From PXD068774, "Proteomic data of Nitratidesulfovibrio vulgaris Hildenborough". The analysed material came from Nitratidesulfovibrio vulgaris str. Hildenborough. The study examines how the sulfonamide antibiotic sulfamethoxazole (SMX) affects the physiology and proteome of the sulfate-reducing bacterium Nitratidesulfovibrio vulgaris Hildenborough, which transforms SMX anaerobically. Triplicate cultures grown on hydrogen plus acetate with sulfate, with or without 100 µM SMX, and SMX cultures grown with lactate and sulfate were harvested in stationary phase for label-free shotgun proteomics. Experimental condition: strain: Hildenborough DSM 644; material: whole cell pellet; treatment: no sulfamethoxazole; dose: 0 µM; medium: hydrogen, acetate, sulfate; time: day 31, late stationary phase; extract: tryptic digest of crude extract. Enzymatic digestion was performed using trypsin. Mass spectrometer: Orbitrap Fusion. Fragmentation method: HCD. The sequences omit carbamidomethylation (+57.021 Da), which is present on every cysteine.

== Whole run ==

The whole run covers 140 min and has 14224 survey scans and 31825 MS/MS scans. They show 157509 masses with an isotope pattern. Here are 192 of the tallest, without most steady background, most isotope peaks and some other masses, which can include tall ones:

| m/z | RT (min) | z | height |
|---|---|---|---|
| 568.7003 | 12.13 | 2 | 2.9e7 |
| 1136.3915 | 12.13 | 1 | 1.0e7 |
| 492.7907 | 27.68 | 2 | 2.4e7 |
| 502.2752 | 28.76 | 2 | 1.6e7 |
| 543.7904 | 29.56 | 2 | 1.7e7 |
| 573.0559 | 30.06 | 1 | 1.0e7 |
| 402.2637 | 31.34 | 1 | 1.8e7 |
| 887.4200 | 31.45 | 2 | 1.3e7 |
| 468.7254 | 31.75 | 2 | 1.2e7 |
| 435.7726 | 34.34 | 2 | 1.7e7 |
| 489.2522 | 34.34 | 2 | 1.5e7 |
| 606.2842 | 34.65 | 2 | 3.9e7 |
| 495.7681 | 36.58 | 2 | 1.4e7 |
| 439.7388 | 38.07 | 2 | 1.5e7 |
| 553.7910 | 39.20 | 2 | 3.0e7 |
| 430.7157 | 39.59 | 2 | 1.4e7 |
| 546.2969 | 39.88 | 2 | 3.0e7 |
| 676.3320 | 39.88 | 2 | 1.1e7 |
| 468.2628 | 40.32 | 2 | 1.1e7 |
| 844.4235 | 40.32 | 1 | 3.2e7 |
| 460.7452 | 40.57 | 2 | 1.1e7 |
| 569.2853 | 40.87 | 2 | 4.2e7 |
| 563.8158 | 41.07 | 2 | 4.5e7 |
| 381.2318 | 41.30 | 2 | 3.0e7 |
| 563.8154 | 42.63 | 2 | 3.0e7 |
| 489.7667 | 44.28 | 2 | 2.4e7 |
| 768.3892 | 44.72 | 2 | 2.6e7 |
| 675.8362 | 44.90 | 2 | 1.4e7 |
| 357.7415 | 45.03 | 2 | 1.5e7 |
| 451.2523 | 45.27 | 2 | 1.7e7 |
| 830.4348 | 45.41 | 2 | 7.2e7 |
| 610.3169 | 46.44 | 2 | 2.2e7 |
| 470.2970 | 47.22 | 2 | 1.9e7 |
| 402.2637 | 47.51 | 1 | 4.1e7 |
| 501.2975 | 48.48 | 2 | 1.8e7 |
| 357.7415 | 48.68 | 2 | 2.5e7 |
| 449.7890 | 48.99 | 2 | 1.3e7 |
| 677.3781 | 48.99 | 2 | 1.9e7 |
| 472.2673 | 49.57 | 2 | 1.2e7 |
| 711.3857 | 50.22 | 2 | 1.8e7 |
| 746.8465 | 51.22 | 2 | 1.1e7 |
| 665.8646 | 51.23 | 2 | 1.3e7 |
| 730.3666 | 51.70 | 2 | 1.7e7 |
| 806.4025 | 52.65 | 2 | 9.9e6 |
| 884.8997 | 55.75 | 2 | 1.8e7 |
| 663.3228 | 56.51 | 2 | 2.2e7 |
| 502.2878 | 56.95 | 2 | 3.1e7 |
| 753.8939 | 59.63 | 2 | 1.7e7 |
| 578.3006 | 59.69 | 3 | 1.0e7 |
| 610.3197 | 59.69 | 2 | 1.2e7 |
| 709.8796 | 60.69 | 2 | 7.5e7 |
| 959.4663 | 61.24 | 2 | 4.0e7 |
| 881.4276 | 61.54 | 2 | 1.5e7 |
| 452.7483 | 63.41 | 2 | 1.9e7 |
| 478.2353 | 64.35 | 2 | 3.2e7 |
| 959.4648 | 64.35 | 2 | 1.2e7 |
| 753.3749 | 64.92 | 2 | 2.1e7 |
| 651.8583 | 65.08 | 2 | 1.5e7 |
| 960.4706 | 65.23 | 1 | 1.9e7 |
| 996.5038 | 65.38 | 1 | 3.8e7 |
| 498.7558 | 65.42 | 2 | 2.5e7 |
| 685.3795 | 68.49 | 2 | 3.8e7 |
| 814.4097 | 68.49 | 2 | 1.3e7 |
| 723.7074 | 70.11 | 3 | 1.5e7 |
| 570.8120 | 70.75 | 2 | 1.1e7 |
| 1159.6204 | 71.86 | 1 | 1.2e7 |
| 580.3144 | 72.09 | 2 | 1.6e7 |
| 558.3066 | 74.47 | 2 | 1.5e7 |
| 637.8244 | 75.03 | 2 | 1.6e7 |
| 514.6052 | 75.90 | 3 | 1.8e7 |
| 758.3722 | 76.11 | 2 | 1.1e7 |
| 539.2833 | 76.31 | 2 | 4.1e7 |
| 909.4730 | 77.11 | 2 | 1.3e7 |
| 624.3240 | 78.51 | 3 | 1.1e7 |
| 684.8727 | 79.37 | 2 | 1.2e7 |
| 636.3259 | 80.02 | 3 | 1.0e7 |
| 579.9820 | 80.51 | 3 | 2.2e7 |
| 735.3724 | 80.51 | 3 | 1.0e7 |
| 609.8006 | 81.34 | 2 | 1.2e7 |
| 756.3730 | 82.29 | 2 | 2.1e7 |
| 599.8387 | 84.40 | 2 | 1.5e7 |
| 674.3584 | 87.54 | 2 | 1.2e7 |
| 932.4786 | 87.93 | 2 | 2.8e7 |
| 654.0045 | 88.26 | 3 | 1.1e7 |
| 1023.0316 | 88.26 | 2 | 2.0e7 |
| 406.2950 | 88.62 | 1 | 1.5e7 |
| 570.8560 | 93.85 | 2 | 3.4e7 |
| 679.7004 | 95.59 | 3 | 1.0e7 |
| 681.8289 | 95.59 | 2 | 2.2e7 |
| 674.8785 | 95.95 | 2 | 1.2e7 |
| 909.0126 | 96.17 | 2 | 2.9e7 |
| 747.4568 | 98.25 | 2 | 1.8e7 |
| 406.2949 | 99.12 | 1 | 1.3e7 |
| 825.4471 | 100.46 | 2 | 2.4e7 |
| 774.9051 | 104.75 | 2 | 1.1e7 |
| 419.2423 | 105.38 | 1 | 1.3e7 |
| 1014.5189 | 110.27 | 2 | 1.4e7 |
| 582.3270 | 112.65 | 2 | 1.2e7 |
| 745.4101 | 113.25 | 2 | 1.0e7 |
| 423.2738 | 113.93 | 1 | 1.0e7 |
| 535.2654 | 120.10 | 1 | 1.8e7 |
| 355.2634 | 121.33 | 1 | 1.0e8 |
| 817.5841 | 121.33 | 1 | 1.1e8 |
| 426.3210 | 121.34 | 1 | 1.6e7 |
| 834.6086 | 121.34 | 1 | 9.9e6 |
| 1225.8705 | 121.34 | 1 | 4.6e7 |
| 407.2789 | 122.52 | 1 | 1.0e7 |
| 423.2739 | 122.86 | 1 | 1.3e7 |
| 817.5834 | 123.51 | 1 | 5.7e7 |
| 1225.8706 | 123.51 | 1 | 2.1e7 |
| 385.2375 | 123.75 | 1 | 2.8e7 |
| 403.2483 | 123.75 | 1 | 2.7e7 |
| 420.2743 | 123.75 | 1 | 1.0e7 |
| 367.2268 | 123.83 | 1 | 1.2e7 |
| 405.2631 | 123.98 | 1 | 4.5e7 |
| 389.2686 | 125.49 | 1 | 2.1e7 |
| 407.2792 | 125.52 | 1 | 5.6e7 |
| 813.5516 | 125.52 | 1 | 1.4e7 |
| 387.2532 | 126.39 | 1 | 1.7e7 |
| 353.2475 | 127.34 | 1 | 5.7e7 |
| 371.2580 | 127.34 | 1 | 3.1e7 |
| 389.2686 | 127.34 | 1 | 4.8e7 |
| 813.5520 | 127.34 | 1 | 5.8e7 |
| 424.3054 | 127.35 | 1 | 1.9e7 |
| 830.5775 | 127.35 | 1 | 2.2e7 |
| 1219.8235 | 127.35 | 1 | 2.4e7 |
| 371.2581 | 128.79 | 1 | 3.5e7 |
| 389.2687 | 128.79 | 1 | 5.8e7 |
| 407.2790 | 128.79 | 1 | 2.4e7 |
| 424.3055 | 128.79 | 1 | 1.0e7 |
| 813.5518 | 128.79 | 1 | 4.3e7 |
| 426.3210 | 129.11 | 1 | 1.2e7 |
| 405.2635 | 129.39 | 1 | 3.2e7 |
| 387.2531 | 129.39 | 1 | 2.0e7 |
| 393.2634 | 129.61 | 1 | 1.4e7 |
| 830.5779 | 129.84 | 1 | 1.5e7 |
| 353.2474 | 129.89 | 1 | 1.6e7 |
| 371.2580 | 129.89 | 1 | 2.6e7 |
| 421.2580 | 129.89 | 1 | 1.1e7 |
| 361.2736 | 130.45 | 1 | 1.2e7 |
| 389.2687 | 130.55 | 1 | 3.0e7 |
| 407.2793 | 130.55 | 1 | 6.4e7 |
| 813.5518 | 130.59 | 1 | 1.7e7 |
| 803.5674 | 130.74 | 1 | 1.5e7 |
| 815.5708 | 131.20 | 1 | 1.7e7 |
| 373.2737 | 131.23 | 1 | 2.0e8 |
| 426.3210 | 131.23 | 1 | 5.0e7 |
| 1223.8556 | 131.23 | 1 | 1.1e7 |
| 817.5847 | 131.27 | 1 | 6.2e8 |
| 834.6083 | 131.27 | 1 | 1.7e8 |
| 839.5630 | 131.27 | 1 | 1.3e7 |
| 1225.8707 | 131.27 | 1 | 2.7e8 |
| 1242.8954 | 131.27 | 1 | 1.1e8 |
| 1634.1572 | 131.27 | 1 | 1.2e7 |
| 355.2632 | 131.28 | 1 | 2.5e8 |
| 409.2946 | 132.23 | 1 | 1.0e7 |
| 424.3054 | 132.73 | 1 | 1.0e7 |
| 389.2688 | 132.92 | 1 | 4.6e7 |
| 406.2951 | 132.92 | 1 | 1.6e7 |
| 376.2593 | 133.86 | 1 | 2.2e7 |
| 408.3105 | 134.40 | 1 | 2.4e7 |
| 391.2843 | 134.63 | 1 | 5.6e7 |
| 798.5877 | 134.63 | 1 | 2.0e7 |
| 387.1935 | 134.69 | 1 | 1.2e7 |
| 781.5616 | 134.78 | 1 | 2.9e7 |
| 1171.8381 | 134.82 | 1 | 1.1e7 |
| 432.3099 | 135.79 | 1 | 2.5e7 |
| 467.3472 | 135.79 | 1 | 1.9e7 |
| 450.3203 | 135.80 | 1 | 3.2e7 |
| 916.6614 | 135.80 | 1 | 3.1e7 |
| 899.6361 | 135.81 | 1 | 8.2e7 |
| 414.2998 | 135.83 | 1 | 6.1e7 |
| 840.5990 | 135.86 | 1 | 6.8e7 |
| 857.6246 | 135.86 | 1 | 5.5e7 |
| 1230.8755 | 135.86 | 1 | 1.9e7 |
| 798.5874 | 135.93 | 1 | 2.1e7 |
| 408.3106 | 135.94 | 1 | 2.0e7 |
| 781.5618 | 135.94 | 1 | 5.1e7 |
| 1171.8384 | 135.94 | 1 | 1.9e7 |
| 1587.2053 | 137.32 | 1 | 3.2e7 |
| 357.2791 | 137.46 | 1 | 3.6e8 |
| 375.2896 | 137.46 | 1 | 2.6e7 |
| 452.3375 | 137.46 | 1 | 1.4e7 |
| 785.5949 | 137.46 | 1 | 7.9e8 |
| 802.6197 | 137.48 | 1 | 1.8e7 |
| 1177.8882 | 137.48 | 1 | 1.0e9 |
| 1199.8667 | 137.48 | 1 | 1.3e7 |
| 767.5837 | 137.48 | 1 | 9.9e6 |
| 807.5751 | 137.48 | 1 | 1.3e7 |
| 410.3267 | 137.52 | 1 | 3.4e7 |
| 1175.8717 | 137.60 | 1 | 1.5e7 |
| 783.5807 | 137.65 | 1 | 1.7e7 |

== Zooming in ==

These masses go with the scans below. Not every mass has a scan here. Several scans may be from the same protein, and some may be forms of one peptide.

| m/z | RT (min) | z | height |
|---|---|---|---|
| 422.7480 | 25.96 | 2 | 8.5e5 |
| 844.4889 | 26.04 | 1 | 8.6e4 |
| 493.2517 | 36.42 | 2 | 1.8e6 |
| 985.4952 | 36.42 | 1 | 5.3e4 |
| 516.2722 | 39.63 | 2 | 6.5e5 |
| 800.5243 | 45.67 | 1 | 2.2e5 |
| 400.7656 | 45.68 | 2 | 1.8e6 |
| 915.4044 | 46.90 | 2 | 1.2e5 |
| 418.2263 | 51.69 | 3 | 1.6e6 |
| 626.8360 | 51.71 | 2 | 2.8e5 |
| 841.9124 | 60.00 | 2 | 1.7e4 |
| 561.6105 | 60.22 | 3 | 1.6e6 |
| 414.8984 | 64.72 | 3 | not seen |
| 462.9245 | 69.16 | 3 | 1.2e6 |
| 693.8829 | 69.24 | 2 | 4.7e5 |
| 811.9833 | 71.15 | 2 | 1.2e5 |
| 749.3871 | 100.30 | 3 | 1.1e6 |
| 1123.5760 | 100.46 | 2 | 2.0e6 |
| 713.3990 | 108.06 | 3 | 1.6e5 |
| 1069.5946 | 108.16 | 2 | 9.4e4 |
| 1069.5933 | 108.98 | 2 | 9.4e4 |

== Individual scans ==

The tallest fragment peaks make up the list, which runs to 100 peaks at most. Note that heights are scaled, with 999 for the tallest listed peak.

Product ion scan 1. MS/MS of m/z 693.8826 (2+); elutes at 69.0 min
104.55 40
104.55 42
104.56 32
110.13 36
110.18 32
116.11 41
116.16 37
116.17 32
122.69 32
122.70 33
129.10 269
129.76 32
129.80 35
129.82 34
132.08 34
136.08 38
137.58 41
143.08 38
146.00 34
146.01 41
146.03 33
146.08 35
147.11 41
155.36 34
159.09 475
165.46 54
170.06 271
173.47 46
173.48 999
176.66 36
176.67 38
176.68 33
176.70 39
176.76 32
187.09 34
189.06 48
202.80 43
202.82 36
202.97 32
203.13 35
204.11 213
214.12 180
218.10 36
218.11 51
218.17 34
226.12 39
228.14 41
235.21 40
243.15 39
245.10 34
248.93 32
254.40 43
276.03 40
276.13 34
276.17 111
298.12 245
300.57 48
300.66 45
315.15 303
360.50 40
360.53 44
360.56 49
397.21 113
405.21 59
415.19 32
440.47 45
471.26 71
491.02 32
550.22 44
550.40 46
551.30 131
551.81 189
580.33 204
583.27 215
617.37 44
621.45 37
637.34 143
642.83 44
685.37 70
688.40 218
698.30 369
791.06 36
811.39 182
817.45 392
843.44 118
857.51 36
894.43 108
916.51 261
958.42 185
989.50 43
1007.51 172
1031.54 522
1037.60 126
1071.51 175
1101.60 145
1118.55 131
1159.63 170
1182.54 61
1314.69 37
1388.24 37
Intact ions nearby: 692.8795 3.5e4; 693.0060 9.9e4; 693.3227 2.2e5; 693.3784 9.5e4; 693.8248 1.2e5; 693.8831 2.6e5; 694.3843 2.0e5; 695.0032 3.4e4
Possible identities:
1. INKDVEALVETR (confidence 0.99)
From: Pyridine nucleotide-disulfide oxidoreductase (DVU_3212, Q726E1)
Annotation:
* 228.14 = b2
* 276.17 = y2
* 405.21 = y3
* 415.19 = internal DVEA
* 471.26 = b4
* 580.33 = y10++
* 617.37 = y5
* 637.34 = y11++
* 685.37 = p-NH3++
* 688.40 = y6
* 817.45 = y7
* 916.51 = y8
* 1031.54 = y9
* 1159.63 = y10

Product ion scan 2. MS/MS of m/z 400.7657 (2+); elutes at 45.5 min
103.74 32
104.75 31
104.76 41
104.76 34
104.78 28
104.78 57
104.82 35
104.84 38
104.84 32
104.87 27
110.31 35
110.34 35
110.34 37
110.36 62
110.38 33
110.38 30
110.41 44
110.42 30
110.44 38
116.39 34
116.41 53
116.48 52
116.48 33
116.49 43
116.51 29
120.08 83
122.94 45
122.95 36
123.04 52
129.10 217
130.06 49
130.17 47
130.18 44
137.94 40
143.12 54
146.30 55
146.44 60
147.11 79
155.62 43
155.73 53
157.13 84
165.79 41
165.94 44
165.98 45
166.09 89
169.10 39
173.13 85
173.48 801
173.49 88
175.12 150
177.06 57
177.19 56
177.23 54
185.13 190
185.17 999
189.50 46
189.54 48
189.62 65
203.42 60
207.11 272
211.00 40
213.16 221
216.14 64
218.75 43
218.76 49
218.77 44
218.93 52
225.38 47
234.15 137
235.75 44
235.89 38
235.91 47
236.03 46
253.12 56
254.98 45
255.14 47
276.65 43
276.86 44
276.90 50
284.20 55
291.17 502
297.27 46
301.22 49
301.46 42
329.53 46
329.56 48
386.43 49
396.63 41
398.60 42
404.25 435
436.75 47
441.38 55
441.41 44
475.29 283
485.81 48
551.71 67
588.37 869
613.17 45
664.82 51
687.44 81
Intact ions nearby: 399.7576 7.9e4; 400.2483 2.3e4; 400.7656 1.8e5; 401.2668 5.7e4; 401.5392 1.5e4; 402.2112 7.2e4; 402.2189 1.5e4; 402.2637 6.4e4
Possible identities:
1. LVLALGSK (confidence 0.99)
From: Pyridine nucleotide-disulfide oxidoreductase (DVU_3212, Q726E1)
Annotation:
* 129.10 = y1-H2O
* 147.11 = y1
* 185.17 = a2
* 213.16 = b2
* 216.14 = y2-H2O
* 234.15 = y2
* 284.20 = internal VLA
* 291.17 = y3
* 404.25 = y4
* 475.29 = y5
* 588.37 = y6
* 687.44 = y7

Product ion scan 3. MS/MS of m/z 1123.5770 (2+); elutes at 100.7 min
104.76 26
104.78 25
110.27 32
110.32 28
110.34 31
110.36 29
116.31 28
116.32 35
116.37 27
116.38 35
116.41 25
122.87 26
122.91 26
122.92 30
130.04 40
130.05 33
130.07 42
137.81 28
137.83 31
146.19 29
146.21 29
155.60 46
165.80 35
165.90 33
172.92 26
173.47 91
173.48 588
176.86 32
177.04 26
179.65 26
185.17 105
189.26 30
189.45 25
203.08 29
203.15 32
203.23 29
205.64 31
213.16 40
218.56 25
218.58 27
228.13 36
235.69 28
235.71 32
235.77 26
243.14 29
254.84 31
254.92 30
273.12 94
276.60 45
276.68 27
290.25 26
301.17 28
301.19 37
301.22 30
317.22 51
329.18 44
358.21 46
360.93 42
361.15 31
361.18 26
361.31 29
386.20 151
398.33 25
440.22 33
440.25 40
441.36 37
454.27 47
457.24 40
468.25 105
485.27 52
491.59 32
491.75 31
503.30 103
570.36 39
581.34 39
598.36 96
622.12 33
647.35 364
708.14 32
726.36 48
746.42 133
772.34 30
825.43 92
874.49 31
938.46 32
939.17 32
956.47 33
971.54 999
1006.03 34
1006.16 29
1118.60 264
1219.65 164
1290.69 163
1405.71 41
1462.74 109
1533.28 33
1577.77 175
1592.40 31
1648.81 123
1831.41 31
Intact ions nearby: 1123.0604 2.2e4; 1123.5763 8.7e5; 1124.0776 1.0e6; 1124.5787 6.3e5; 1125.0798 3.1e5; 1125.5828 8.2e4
Possible identities:
1. VIGTNLADGDATFPGAVGSWAVK (confidence 0.99)
From: Pyridine nucleotide-disulfide oxidoreductase (DVU_3212, Q726E1)
Annotation:
* 185.17 = a2
* 213.16 = b2
* 228.13 = internal NL
* 273.12 = internal GTN
* 317.22 = y3
* 329.18 = internal TNL
* 386.20 = internal IGTN
* 468.25 = b5-NH3
* 485.27 = b5
* 503.30 = y4
* 570.36 = a6
* 581.34 = b6-NH3
* 598.36 = b6
* 647.35 = y6
* 746.42 = y7
* 874.49 = y9
* 938.46 = y19++
* 956.47 = b10
* 971.54 = y10
* 1118.60 = y11
* 1219.65 = y12
* 1290.69 = y13
* 1405.71 = y14
* 1462.74 = y15
* 1577.77 = y16
* 1648.81 = y17

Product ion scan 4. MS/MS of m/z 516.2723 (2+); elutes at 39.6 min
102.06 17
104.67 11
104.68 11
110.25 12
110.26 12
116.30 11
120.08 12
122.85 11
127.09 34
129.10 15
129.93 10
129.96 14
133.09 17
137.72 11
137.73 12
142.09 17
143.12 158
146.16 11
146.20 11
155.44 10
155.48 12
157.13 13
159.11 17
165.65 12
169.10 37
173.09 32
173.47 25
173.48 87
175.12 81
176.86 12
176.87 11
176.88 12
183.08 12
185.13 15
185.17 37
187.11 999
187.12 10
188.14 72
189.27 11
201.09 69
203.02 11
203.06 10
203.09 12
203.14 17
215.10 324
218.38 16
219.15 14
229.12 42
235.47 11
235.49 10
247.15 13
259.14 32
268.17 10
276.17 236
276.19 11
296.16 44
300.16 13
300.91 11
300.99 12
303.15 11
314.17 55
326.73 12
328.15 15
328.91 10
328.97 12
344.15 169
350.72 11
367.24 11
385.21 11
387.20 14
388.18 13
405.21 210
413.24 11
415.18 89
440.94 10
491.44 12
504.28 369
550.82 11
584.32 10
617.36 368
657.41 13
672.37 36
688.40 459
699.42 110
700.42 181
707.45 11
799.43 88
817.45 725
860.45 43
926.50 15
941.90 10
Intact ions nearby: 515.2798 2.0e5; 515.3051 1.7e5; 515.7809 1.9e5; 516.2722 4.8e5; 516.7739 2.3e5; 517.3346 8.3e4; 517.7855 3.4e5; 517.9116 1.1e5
Relative to scan 1, this peptide measures about 355.22 Da lighter. Shared peaks include scan 1's y2, y3, y5, y6 and y7.
Possible identities:
1. DVEALVETR (confidence 0.99)
From: Pyridine nucleotide-disulfide oxidoreductase (DVU_3212, Q726E1)
Annotation:
* 102.06 = E immonium
* 157.13 = internal AL-CO
* 173.09 = internal EA-CO
* 175.12 = y1
* 183.08 = internal EA-H2O
* 185.13 = internal AL
* 187.11 = a2
* 201.09 = internal EA
* 215.10 = b2
* 229.12 = internal VE
* 259.14 = y2-NH3
* 276.17 = y2
* 296.16 = internal EAL-H2O
* 300.16 = internal VEA
* 314.17 = internal EAL
* 344.15 = b3
* 387.20 = y3-H2O
* 388.18 = y3-NH3
* 405.21 = y3
* 413.24 = internal VEAL
* 415.18 = b4
* 504.28 = y4
* 617.36 = y5
* 688.40 = y6
* 799.43 = y7-H2O
* 817.45 = y7

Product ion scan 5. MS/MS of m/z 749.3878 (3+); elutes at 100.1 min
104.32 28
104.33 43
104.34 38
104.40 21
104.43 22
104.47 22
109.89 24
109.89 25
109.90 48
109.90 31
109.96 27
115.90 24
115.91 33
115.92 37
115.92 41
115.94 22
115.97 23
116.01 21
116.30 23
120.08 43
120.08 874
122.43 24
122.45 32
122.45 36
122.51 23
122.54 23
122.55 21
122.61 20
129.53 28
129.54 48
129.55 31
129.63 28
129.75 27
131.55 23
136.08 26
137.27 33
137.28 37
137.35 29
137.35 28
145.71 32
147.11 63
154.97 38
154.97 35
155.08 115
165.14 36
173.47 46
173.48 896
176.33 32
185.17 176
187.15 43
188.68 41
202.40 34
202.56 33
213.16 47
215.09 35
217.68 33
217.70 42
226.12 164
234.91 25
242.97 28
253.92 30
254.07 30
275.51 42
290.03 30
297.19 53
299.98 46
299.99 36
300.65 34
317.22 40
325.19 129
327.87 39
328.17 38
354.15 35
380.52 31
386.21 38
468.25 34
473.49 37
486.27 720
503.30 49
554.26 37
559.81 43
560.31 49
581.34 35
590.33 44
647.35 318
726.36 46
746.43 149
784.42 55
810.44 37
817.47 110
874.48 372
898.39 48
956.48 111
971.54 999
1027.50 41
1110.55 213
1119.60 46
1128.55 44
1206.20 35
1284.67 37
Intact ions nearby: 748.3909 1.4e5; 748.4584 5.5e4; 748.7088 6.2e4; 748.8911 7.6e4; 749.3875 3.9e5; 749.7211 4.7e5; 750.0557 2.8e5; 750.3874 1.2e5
The same neutral mass as scan 3, at another charge. Shared peaks include scan 3's b2, b10, y3, y4, y6, y7, y9 and y10.
Possible identities:
1. VIGTNLADGDATFPGAVGSWAVK (confidence 0.99)
From: Pyridine nucleotide-disulfide oxidoreductase (DVU_3212, Q726E1)
Annotation:
* 120.08 = F immonium
* 147.11 = y1
* 155.08 = internal PG
* 185.17 = a2
* 213.16 = b2
* 226.12 = internal PGA
* 317.22 = y3
* 325.19 = internal PGAV
* 386.21 = internal IGTN
* 468.25 = b5-NH3
* 486.27 = y10++
* 503.30 = y4
* 559.81 = y11++
* 560.31 = y11++ 13C
* 590.33 = y5
* 647.35 = y6
* 746.43 = y7
* 784.42 = b8
* 817.47 = y8
* 874.48 = y9
* 956.48 = b10
* 971.54 = y10
* 1027.50 = b11
* 1110.55 = b12-H2O
* 1128.55 = b12

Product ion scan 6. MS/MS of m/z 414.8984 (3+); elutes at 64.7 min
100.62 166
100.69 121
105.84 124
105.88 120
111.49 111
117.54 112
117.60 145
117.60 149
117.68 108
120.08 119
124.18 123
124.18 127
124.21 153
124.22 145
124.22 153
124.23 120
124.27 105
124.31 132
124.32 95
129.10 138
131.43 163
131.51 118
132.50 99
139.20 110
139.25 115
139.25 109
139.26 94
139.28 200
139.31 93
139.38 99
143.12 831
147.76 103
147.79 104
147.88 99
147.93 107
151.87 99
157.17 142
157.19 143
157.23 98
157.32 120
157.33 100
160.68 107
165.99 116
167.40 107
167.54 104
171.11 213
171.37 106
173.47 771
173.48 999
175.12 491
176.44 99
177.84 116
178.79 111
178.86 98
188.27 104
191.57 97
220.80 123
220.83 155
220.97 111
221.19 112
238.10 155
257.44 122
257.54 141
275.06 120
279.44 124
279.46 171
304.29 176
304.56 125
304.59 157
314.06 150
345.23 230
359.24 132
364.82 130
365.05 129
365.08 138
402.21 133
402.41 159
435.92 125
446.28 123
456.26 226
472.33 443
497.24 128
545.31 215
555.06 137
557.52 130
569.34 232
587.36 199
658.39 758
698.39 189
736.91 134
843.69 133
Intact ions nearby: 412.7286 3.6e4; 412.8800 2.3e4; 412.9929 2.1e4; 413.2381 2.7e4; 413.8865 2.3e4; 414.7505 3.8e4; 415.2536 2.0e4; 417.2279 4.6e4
Possible identities:
1. IREGLEAEGLR (confidence 0.90)
From: 6-phosphofructo-2-kinase/fructose-2, 6-biphosphatase (DVU_3147, Q726G1)
Annotation:
* 175.12 = y1
* 345.23 = y3
* 456.26 = b4
* 545.31 = y5
* 569.34 = b5
* 698.39 = b6

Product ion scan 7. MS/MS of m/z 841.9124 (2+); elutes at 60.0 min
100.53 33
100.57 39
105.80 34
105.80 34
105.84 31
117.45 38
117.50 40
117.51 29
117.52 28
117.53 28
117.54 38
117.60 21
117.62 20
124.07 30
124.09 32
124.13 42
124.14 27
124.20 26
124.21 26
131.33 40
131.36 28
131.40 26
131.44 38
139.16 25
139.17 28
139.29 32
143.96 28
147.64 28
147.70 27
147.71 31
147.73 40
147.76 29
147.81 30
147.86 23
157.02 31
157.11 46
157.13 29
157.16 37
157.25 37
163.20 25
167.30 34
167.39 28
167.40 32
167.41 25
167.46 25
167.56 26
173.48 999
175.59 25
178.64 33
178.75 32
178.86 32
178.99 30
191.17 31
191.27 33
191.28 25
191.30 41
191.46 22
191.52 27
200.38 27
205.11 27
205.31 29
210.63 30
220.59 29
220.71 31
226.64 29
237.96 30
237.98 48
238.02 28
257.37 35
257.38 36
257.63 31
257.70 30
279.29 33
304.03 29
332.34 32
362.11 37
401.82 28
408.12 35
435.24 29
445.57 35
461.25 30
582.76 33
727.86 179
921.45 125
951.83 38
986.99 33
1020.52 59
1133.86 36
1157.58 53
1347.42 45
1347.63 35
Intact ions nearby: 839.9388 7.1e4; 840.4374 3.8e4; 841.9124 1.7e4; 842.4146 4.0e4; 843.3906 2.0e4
Possible identities:
1. LDPEAHVTMIDQASR (confidence 0.90)
From: Pyridine nucleotide-disulfide oxidoreductase (DVU_3212, Q726E1)
Annotation:
* 157.11 = y1-H2O
* 461.25 = y4
* 727.86 = y13++
* 921.45 = y8
* 1020.52 = y9
* 1157.58 = y10

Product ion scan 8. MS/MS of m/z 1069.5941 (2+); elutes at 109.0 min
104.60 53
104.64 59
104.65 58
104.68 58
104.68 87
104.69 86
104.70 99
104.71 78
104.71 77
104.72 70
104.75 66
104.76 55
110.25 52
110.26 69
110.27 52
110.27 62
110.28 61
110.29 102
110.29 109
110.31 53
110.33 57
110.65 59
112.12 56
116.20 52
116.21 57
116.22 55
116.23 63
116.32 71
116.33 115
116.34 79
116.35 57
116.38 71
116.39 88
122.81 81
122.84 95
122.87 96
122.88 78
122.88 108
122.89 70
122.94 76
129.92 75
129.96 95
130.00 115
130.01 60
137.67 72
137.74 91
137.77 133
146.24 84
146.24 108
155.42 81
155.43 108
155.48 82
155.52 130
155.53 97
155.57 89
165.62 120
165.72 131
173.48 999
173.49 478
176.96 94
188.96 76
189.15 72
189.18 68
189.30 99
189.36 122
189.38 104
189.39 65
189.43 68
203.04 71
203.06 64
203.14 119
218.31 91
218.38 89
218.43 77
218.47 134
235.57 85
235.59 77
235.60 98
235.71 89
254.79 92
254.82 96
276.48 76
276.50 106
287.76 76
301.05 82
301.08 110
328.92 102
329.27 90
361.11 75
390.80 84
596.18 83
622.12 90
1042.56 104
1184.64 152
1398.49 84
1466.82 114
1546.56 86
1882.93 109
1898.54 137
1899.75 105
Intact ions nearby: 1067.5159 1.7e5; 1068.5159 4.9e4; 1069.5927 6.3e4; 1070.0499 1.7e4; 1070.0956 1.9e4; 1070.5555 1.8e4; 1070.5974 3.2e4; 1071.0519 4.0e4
Possible identities:
1. TLDADLVILAAGVSPNTQLAR (confidence 0.60)
From: Pyridine nucleotide-disulfide oxidoreductase (DVU_3212, Q726E1), if the peptide is right
Annotation:
* 1042.56 = y10
* 1184.64 = y12

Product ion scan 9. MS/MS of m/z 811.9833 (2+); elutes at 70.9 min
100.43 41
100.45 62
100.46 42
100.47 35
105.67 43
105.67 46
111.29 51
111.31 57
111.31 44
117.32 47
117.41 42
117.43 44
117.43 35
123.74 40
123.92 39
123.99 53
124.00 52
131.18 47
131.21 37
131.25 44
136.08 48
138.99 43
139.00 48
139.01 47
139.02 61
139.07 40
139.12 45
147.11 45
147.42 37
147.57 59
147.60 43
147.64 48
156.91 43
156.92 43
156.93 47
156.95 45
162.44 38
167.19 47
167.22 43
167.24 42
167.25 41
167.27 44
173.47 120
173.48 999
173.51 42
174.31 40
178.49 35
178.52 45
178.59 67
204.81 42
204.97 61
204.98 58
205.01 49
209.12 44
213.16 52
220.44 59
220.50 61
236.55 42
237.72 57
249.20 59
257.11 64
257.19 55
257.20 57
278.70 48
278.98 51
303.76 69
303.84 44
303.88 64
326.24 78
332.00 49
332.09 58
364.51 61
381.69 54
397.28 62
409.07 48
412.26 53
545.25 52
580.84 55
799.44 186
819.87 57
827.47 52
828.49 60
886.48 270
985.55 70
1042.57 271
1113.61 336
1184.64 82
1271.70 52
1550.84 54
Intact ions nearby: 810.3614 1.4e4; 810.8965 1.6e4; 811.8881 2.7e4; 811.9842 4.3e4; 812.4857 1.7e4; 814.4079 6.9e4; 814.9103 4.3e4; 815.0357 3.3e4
Possible identities:
1. LVILAAGVSPNTQLAR (confidence 0.99)
From: Pyridine nucleotide-disulfide oxidoreductase (DVU_3212, Q726E1)
Annotation:
* 213.16 = b2
* 326.24 = b3
* 397.28 = internal VILA
* 799.44 = y7
* 886.48 = y8
* 985.55 = y9
* 1042.57 = y10
* 1113.61 = y11
* 1184.64 = y12

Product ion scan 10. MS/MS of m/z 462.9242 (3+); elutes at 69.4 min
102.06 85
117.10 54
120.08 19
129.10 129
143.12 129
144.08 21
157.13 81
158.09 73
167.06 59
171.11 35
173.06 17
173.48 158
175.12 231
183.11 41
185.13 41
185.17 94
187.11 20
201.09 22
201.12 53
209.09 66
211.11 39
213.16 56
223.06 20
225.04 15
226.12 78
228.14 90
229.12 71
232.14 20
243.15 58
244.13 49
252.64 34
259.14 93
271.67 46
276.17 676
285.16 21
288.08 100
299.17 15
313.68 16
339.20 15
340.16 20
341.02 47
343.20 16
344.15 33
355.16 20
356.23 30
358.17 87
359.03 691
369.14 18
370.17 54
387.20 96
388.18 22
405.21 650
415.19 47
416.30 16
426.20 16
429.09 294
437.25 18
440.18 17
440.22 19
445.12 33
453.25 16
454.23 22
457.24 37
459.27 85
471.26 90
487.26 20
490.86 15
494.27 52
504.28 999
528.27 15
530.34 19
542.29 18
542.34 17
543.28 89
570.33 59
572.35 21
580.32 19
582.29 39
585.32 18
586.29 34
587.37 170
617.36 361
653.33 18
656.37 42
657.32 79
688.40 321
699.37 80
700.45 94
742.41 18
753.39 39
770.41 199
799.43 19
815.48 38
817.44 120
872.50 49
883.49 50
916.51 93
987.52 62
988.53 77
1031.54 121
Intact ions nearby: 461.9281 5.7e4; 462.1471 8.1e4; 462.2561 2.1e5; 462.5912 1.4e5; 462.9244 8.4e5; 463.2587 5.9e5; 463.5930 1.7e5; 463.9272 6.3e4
Same neutral mass as scan 1, at another charge and at about the same time. The peaks in common include scan 1's y2, y3, y5, y6, y7, y8, y9 and y10++.
Possible identities:
1. INKDVEALVETR (confidence 0.99)
From: Pyridine nucleotide-disulfide oxidoreductase (DVU_3212, Q726E1)
Annotation:
* 102.06 = E immonium
* 157.13 = internal AL-CO
* 158.09 = y1-NH3
* 175.12 = y1
* 185.13 = internal AL
* 185.17 = internal LV-CO
* 201.09 = internal EA
* 201.12 = internal VE-CO
* 211.11 = b2-NH3
* 213.16 = internal LV
* 228.14 = b2
* 229.12 = internal VE
* 243.15 = internal NK
* 244.13 = y4-NH3++
* 252.64 = y4++
* 259.14 = y2-NH3
* 276.17 = y2
* 339.20 = b3-NH3
* 343.20 = internal KDV
* 344.15 = internal DVE
* 356.23 = b3
* 358.17 = internal NKD
* 387.20 = y3-H2O
* 388.18 = y3-NH3
* 405.21 = y3
* 415.19 = internal DVEA
* 453.25 = b4-H2O
* 454.23 = b4-NH3
* 457.24 = internal NKDV
* 471.26 = b4
* 487.26 = y4-NH3
* 504.28 = y4
* 542.34 = a5
* 570.33 = b5
* 580.32 = y10++
* 617.36 = y5
* 688.40 = y6
* 699.37 = b6
* 742.41 = a7
* 770.41 = b7
* 799.43 = y7-H2O
* 817.44 = y7
* 883.49 = b8
* 916.51 = y8
* 1031.54 = y9

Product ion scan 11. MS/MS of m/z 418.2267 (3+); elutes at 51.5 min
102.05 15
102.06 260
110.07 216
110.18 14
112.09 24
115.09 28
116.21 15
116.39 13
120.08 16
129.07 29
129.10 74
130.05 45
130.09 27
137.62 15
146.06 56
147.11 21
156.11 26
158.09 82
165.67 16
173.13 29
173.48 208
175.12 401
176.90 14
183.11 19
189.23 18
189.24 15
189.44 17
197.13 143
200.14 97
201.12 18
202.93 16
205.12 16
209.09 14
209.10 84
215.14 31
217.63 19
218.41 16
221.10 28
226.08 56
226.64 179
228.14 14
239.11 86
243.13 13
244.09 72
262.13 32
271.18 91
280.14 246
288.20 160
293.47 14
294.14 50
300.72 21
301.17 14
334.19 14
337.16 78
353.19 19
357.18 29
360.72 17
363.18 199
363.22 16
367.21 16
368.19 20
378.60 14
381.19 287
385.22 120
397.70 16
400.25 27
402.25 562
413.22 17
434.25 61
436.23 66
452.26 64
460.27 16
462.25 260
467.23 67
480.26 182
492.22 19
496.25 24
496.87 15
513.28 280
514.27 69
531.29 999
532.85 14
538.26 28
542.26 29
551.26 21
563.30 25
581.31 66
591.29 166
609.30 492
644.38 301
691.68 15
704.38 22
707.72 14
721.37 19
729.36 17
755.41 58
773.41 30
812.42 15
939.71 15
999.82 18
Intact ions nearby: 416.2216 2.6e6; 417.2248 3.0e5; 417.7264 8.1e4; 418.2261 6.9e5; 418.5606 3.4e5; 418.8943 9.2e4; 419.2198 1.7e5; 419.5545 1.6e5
Possible identities:
1. AAHTVEIENLR (confidence 0.99)
From: Pyridine nucleotide-disulfide oxidoreductase (DVU_3212, Q726E1)
Annotation:
* 102.06 = E immonium
* 110.07 = H immonium
* 112.09 = R-NH3 immonium
* 115.09 = a2
* 158.09 = y1-NH3
* 173.13 = internal TV-CO
* 175.12 = y1
* 183.11 = internal TV-H2O
* 200.14 = internal NL-CO
* 201.12 = internal TV
* 209.10 = internal AH
* 215.14 = internal EI-CO
* 221.10 = internal HT-H2O
* 226.08 = internal EN-H2O
* 228.14 = internal NL
* 239.11 = internal HT
* 243.13 = internal EI
* 244.09 = internal EN
* 262.13 = b3-H2O
* 271.18 = y2-NH3
* 280.14 = b3
* 288.20 = y2
* 353.19 = a4
* 357.18 = internal IEN
* 363.18 = b4-H2O
* 381.19 = b4
* 385.22 = y3-NH3
* 402.25 = y3
* 452.26 = a5
* 462.25 = b5-H2O
* 467.23 = internal HTVE
* 480.26 = b5
* 513.28 = y4-H2O
* 514.27 = y4-NH3
* 531.29 = y4
* 581.31 = a6
* 591.29 = b6-H2O
* 609.30 = b6
* 644.38 = y5
* 704.38 = b7-H2O
* 755.41 = y6-H2O
* 773.41 = y6

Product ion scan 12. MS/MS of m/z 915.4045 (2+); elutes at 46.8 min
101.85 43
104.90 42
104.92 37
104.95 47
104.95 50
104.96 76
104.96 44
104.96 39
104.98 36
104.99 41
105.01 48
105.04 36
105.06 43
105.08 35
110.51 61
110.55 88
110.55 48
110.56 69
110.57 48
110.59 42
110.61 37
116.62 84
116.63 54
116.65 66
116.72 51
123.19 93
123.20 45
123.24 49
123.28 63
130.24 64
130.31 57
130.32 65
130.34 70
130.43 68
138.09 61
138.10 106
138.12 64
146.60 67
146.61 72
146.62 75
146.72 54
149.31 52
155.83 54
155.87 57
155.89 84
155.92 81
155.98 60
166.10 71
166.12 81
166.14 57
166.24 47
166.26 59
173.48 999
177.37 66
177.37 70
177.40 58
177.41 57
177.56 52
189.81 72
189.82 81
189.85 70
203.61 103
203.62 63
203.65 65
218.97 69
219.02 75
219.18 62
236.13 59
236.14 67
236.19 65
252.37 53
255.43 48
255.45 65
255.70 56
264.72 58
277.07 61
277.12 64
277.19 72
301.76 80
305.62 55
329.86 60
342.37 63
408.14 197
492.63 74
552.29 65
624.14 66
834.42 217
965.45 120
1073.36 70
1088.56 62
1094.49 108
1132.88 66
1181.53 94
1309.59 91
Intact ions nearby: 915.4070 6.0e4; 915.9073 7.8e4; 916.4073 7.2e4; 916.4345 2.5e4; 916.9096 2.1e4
Possible identities:
1. YEDIQSEMPEQYAAR (confidence 0.90)
From: 6-phosphofructo-2-kinase/fructose-2, 6-biphosphatase (DVU_3147, Q726G1)
Annotation:
* 408.14 = b3
* 834.42 = y7
* 965.45 = y8
* 1094.49 = y9
* 1181.53 = y10
* 1309.59 = y11

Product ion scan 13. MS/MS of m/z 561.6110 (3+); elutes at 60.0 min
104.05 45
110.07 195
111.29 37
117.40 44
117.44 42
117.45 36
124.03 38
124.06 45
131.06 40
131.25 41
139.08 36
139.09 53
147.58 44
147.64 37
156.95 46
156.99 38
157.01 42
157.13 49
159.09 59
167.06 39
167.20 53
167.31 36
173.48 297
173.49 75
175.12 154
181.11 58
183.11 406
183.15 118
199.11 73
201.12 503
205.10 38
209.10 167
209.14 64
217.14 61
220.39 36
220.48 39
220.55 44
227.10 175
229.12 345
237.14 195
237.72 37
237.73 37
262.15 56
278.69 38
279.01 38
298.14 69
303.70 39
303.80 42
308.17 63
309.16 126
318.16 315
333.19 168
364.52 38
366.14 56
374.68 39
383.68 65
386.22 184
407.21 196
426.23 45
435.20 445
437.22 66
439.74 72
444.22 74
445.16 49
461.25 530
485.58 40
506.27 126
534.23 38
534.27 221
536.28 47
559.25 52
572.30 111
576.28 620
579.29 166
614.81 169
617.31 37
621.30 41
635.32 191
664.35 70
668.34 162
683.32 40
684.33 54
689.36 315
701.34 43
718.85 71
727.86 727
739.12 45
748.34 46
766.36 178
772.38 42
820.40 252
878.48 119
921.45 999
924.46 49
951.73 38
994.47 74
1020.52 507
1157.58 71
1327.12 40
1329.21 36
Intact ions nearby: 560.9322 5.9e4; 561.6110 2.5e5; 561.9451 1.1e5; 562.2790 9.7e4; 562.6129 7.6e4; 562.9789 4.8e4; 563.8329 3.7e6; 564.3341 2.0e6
Same neutral mass as scan 7, at another charge and at about the same time. The peaks in common include that scan's y4, y8, y9, y10 and y13++.
Possible identities:
1. LDPEAHVTMIDQASR (confidence 0.99)
From: Pyridine nucleotide-disulfide oxidoreductase (DVU_3212, Q726E1)
Annotation:
* 104.05 = M immonium
* 110.07 = H immonium
* 175.12 = y1
* 181.11 = internal AH-CO
* 199.11 = internal PE-CO
* 201.12 = a2
* 209.10 = internal AH
* 209.14 = internal HV-CO
* 227.10 = internal PE
* 229.12 = b2
* 237.14 = internal HV
* 262.15 = y2
* 298.14 = internal PEA
* 308.17 = internal AHV
* 333.19 = y3
* 435.20 = internal PEAH
* 437.22 = internal EAHV
* 444.22 = y4-NH3
* 461.25 = y4
* 485.58 = y13+++
* 534.27 = internal PEAHV
* 559.25 = y5-NH3
* 576.28 = y5
* 579.29 = y10++
* 614.81 = y11++
* 635.32 = internal PEAHVT
* 689.36 = y6
* 718.85 = y13-H2O++
* 727.86 = y13++
* 820.40 = y7
* 921.45 = y8
* 994.47 = b9
* 1020.52 = y9
* 1157.58 = y10

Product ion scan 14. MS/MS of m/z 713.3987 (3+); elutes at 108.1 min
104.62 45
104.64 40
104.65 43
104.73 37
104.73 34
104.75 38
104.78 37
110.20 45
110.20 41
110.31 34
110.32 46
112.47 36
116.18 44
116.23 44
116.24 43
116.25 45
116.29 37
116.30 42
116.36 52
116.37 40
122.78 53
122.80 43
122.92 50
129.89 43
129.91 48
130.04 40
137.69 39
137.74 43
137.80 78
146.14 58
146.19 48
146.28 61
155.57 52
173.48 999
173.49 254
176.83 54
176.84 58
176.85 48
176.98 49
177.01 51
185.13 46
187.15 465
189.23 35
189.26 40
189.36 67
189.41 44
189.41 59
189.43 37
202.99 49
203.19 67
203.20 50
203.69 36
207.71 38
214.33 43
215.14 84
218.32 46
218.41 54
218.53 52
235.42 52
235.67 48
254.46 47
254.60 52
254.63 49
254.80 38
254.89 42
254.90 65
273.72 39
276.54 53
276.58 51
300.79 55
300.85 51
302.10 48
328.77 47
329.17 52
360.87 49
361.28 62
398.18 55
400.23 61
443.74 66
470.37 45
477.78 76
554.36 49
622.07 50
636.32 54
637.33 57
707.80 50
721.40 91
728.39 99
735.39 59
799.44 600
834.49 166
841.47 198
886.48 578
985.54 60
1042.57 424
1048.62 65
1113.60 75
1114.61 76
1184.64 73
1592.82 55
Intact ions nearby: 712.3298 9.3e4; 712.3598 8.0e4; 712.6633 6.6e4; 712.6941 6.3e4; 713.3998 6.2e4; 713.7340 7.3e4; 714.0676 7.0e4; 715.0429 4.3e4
Relative to scan 9, the neutral mass is about 515.22 Da heavier. Recurring here: that scan's y7, y8, y9, y10, y11 and y12. Shifted by that mass: scan 9's b2 to 728.39 (b7 here), b3 to 841.47 (b8 here).
Possible identities:
1. TLDADLVILAAGVSPNTQLAR (confidence 0.90)
From: Pyridine nucleotide-disulfide oxidoreductase (DVU_3212, Q726E1)
Annotation:
* 187.15 = a2
* 215.14 = b2
* 302.10 = internal DAD
* 400.23 = y7++
* 443.74 = y8++
* 728.39 = b7
* 799.44 = y7
* 841.47 = b8
* 886.48 = y8
* 985.54 = y9
* 1042.57 = y10
* 1113.60 = y11
* 1114.61 = y11 13C
* 1184.64 = y12

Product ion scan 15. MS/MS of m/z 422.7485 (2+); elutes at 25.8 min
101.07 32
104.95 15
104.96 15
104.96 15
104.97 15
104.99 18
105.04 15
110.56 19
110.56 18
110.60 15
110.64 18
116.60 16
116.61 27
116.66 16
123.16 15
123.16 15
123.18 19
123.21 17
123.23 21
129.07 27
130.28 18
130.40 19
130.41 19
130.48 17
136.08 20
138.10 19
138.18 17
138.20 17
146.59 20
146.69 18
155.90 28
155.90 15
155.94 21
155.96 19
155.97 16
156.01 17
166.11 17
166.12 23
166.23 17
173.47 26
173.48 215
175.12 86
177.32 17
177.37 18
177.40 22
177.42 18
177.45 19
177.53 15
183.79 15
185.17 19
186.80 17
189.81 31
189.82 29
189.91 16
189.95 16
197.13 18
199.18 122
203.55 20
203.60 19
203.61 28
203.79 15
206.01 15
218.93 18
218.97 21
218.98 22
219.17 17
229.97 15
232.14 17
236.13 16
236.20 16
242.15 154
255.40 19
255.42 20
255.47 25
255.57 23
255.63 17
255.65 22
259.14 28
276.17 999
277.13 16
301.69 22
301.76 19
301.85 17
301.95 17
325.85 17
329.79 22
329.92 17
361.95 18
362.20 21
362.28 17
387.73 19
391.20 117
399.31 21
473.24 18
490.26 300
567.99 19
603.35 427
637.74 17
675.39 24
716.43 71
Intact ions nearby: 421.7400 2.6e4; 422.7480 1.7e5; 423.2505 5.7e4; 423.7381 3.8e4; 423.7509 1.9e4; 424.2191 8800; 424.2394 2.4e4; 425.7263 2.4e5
Possible identities:
1. GAIIVDTR (confidence 0.99)
From: Pyridine nucleotide-disulfide oxidoreductase (DVU_3212, Q726E1)
Annotation:
* 101.07 = a2
* 129.07 = b2
* 175.12 = y1
* 242.15 = b3
* 259.14 = y2-NH3
* 276.17 = y2
* 391.20 = y3
* 473.24 = y4-NH3
* 490.26 = y4
* 603.35 = y5
* 716.43 = y6

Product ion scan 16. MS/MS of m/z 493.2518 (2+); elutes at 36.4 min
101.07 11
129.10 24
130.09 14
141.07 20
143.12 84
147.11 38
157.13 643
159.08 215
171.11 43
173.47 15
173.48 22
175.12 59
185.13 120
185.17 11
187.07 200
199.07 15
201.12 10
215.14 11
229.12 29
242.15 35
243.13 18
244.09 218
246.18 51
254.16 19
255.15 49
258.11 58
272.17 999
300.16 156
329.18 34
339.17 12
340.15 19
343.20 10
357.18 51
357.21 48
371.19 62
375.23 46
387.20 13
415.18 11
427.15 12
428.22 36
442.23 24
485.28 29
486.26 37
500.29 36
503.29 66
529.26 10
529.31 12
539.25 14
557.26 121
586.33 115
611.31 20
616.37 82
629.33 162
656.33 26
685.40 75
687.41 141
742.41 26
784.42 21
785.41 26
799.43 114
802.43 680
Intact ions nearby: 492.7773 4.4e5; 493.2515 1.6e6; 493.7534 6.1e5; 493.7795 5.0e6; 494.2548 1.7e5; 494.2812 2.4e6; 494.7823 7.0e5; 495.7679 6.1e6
Possible identities:
1. DAGLELDPR (confidence 0.99)
From: Pyridine nucleotide-disulfide oxidoreductase (DVU_3212, Q726E1)
Annotation:
* 143.12 = internal GL-CO
* 159.08 = a2
* 171.11 = internal GL
* 175.12 = y1
* 187.07 = b2
* 201.12 = internal LD-CO
* 215.14 = internal LE-CO
* 229.12 = internal LD
* 242.15 = internal AGL
* 243.13 = internal LE
* 244.09 = b3
* 254.16 = y2-H2O
* 255.15 = y2-NH3
* 272.17 = y2
* 329.18 = a4
* 339.17 = b4-H2O
* 357.18 = b4
* 387.20 = y3
* 500.29 = y4
* 611.31 = y5-H2O
* 629.33 = y5
* 742.41 = y6
* 799.43 = y7
Probable co-eluting peptide: AIDALQEVK [z=2] - y1 147.11, b2 185.13, y2 246.18, b3 300.16, b4 371.19, y3 375.23, y4 503.29, y5 616.37, y6 687.41, y7 802.43

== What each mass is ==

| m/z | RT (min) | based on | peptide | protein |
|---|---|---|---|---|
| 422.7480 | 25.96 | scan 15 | GAIIVDTR | Pyridine nucleotide-disulfide oxidoreductase (Q726E1) |
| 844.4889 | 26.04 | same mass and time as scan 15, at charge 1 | GAIIVDTR | Pyridine nucleotide-disulfide oxidoreductase (Q726E1) |
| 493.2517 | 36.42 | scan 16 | DAGLELDPR | Pyridine nucleotide-disulfide oxidoreductase (Q726E1) |
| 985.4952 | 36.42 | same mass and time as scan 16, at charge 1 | DAGLELDPR | Pyridine nucleotide-disulfide oxidoreductase (Q726E1) |
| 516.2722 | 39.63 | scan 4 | DVEALVETR | Pyridine nucleotide-disulfide oxidoreductase (Q726E1) |
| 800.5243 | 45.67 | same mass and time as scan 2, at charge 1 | LVLALGSK | Pyridine nucleotide-disulfide oxidoreductase (Q726E1) |
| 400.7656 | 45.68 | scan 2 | LVLALGSK | Pyridine nucleotide-disulfide oxidoreductase (Q726E1) |
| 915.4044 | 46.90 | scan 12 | YEDIQSEMPEQYAAR | 6-phosphofructo-2-kinase/fructose-2, 6-biphosphatase (Q726G1) |
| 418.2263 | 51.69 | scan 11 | AAHTVEIENLR | Pyridine nucleotide-disulfide oxidoreductase (Q726E1) |
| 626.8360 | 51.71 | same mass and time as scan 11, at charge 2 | AAHTVEIENLR | Pyridine nucleotide-disulfide oxidoreductase (Q726E1) |
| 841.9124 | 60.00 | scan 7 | LDPEAHVTMIDQASR | Pyridine nucleotide-disulfide oxidoreductase (Q726E1) |
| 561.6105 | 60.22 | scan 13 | LDPEAHVTMIDQASR | Pyridine nucleotide-disulfide oxidoreductase (Q726E1) |
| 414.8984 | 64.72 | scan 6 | IREGLEAEGLR | 6-phosphofructo-2-kinase/fructose-2, 6-biphosphatase (Q726G1) |
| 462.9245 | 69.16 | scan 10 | INKDVEALVETR | Pyridine nucleotide-disulfide oxidoreductase (Q726E1) |
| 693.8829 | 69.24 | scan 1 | INKDVEALVETR | Pyridine nucleotide-disulfide oxidoreductase (Q726E1) |
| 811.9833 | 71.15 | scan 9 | LVILAAGVSPNTQLAR | Pyridine nucleotide-disulfide oxidoreductase (Q726E1) |
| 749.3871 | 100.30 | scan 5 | VIGTNLADGDATFPGAVGSWAVK | Pyridine nucleotide-disulfide oxidoreductase (Q726E1) |
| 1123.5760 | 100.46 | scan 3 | VIGTNLADGDATFPGAVGSWAVK | Pyridine nucleotide-disulfide oxidoreductase (Q726E1) |
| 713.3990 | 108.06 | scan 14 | TLDADLVILAAGVSPNTQLAR | Pyridine nucleotide-disulfide oxidoreductase (Q726E1) |
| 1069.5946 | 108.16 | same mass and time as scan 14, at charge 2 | TLDADLVILAAGVSPNTQLAR | Pyridine nucleotide-disulfide oxidoreductase (Q726E1) |
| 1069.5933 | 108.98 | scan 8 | TLDADLVILAAGVSPNTQLAR (uncertain) | Pyridine nucleotide-disulfide oxidoreductase (Q726E1), if the peptide is right |

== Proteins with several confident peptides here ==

- Scans 1, 2, 3, 4, 5, 7, 9, 10, 11, 13, 14, 15 and 16: 10 peptides of Pyridine nucleotide-disulfide oxidoreductase (DVU_3212, Q726E1). These scans cover residues 24-38, 76-87, 94-104, 116-123, 243-280 and 320-342 of its 569 residues. Scan 8 may belong here too.
- Scans 6 and 12: 2 peptides of 6-phosphofructo-2-kinase/fructose-2, 6-biphosphatase (DVU_3147, Q726G1). These scans cover residues 41-51 and 315-329 of its 420 residues.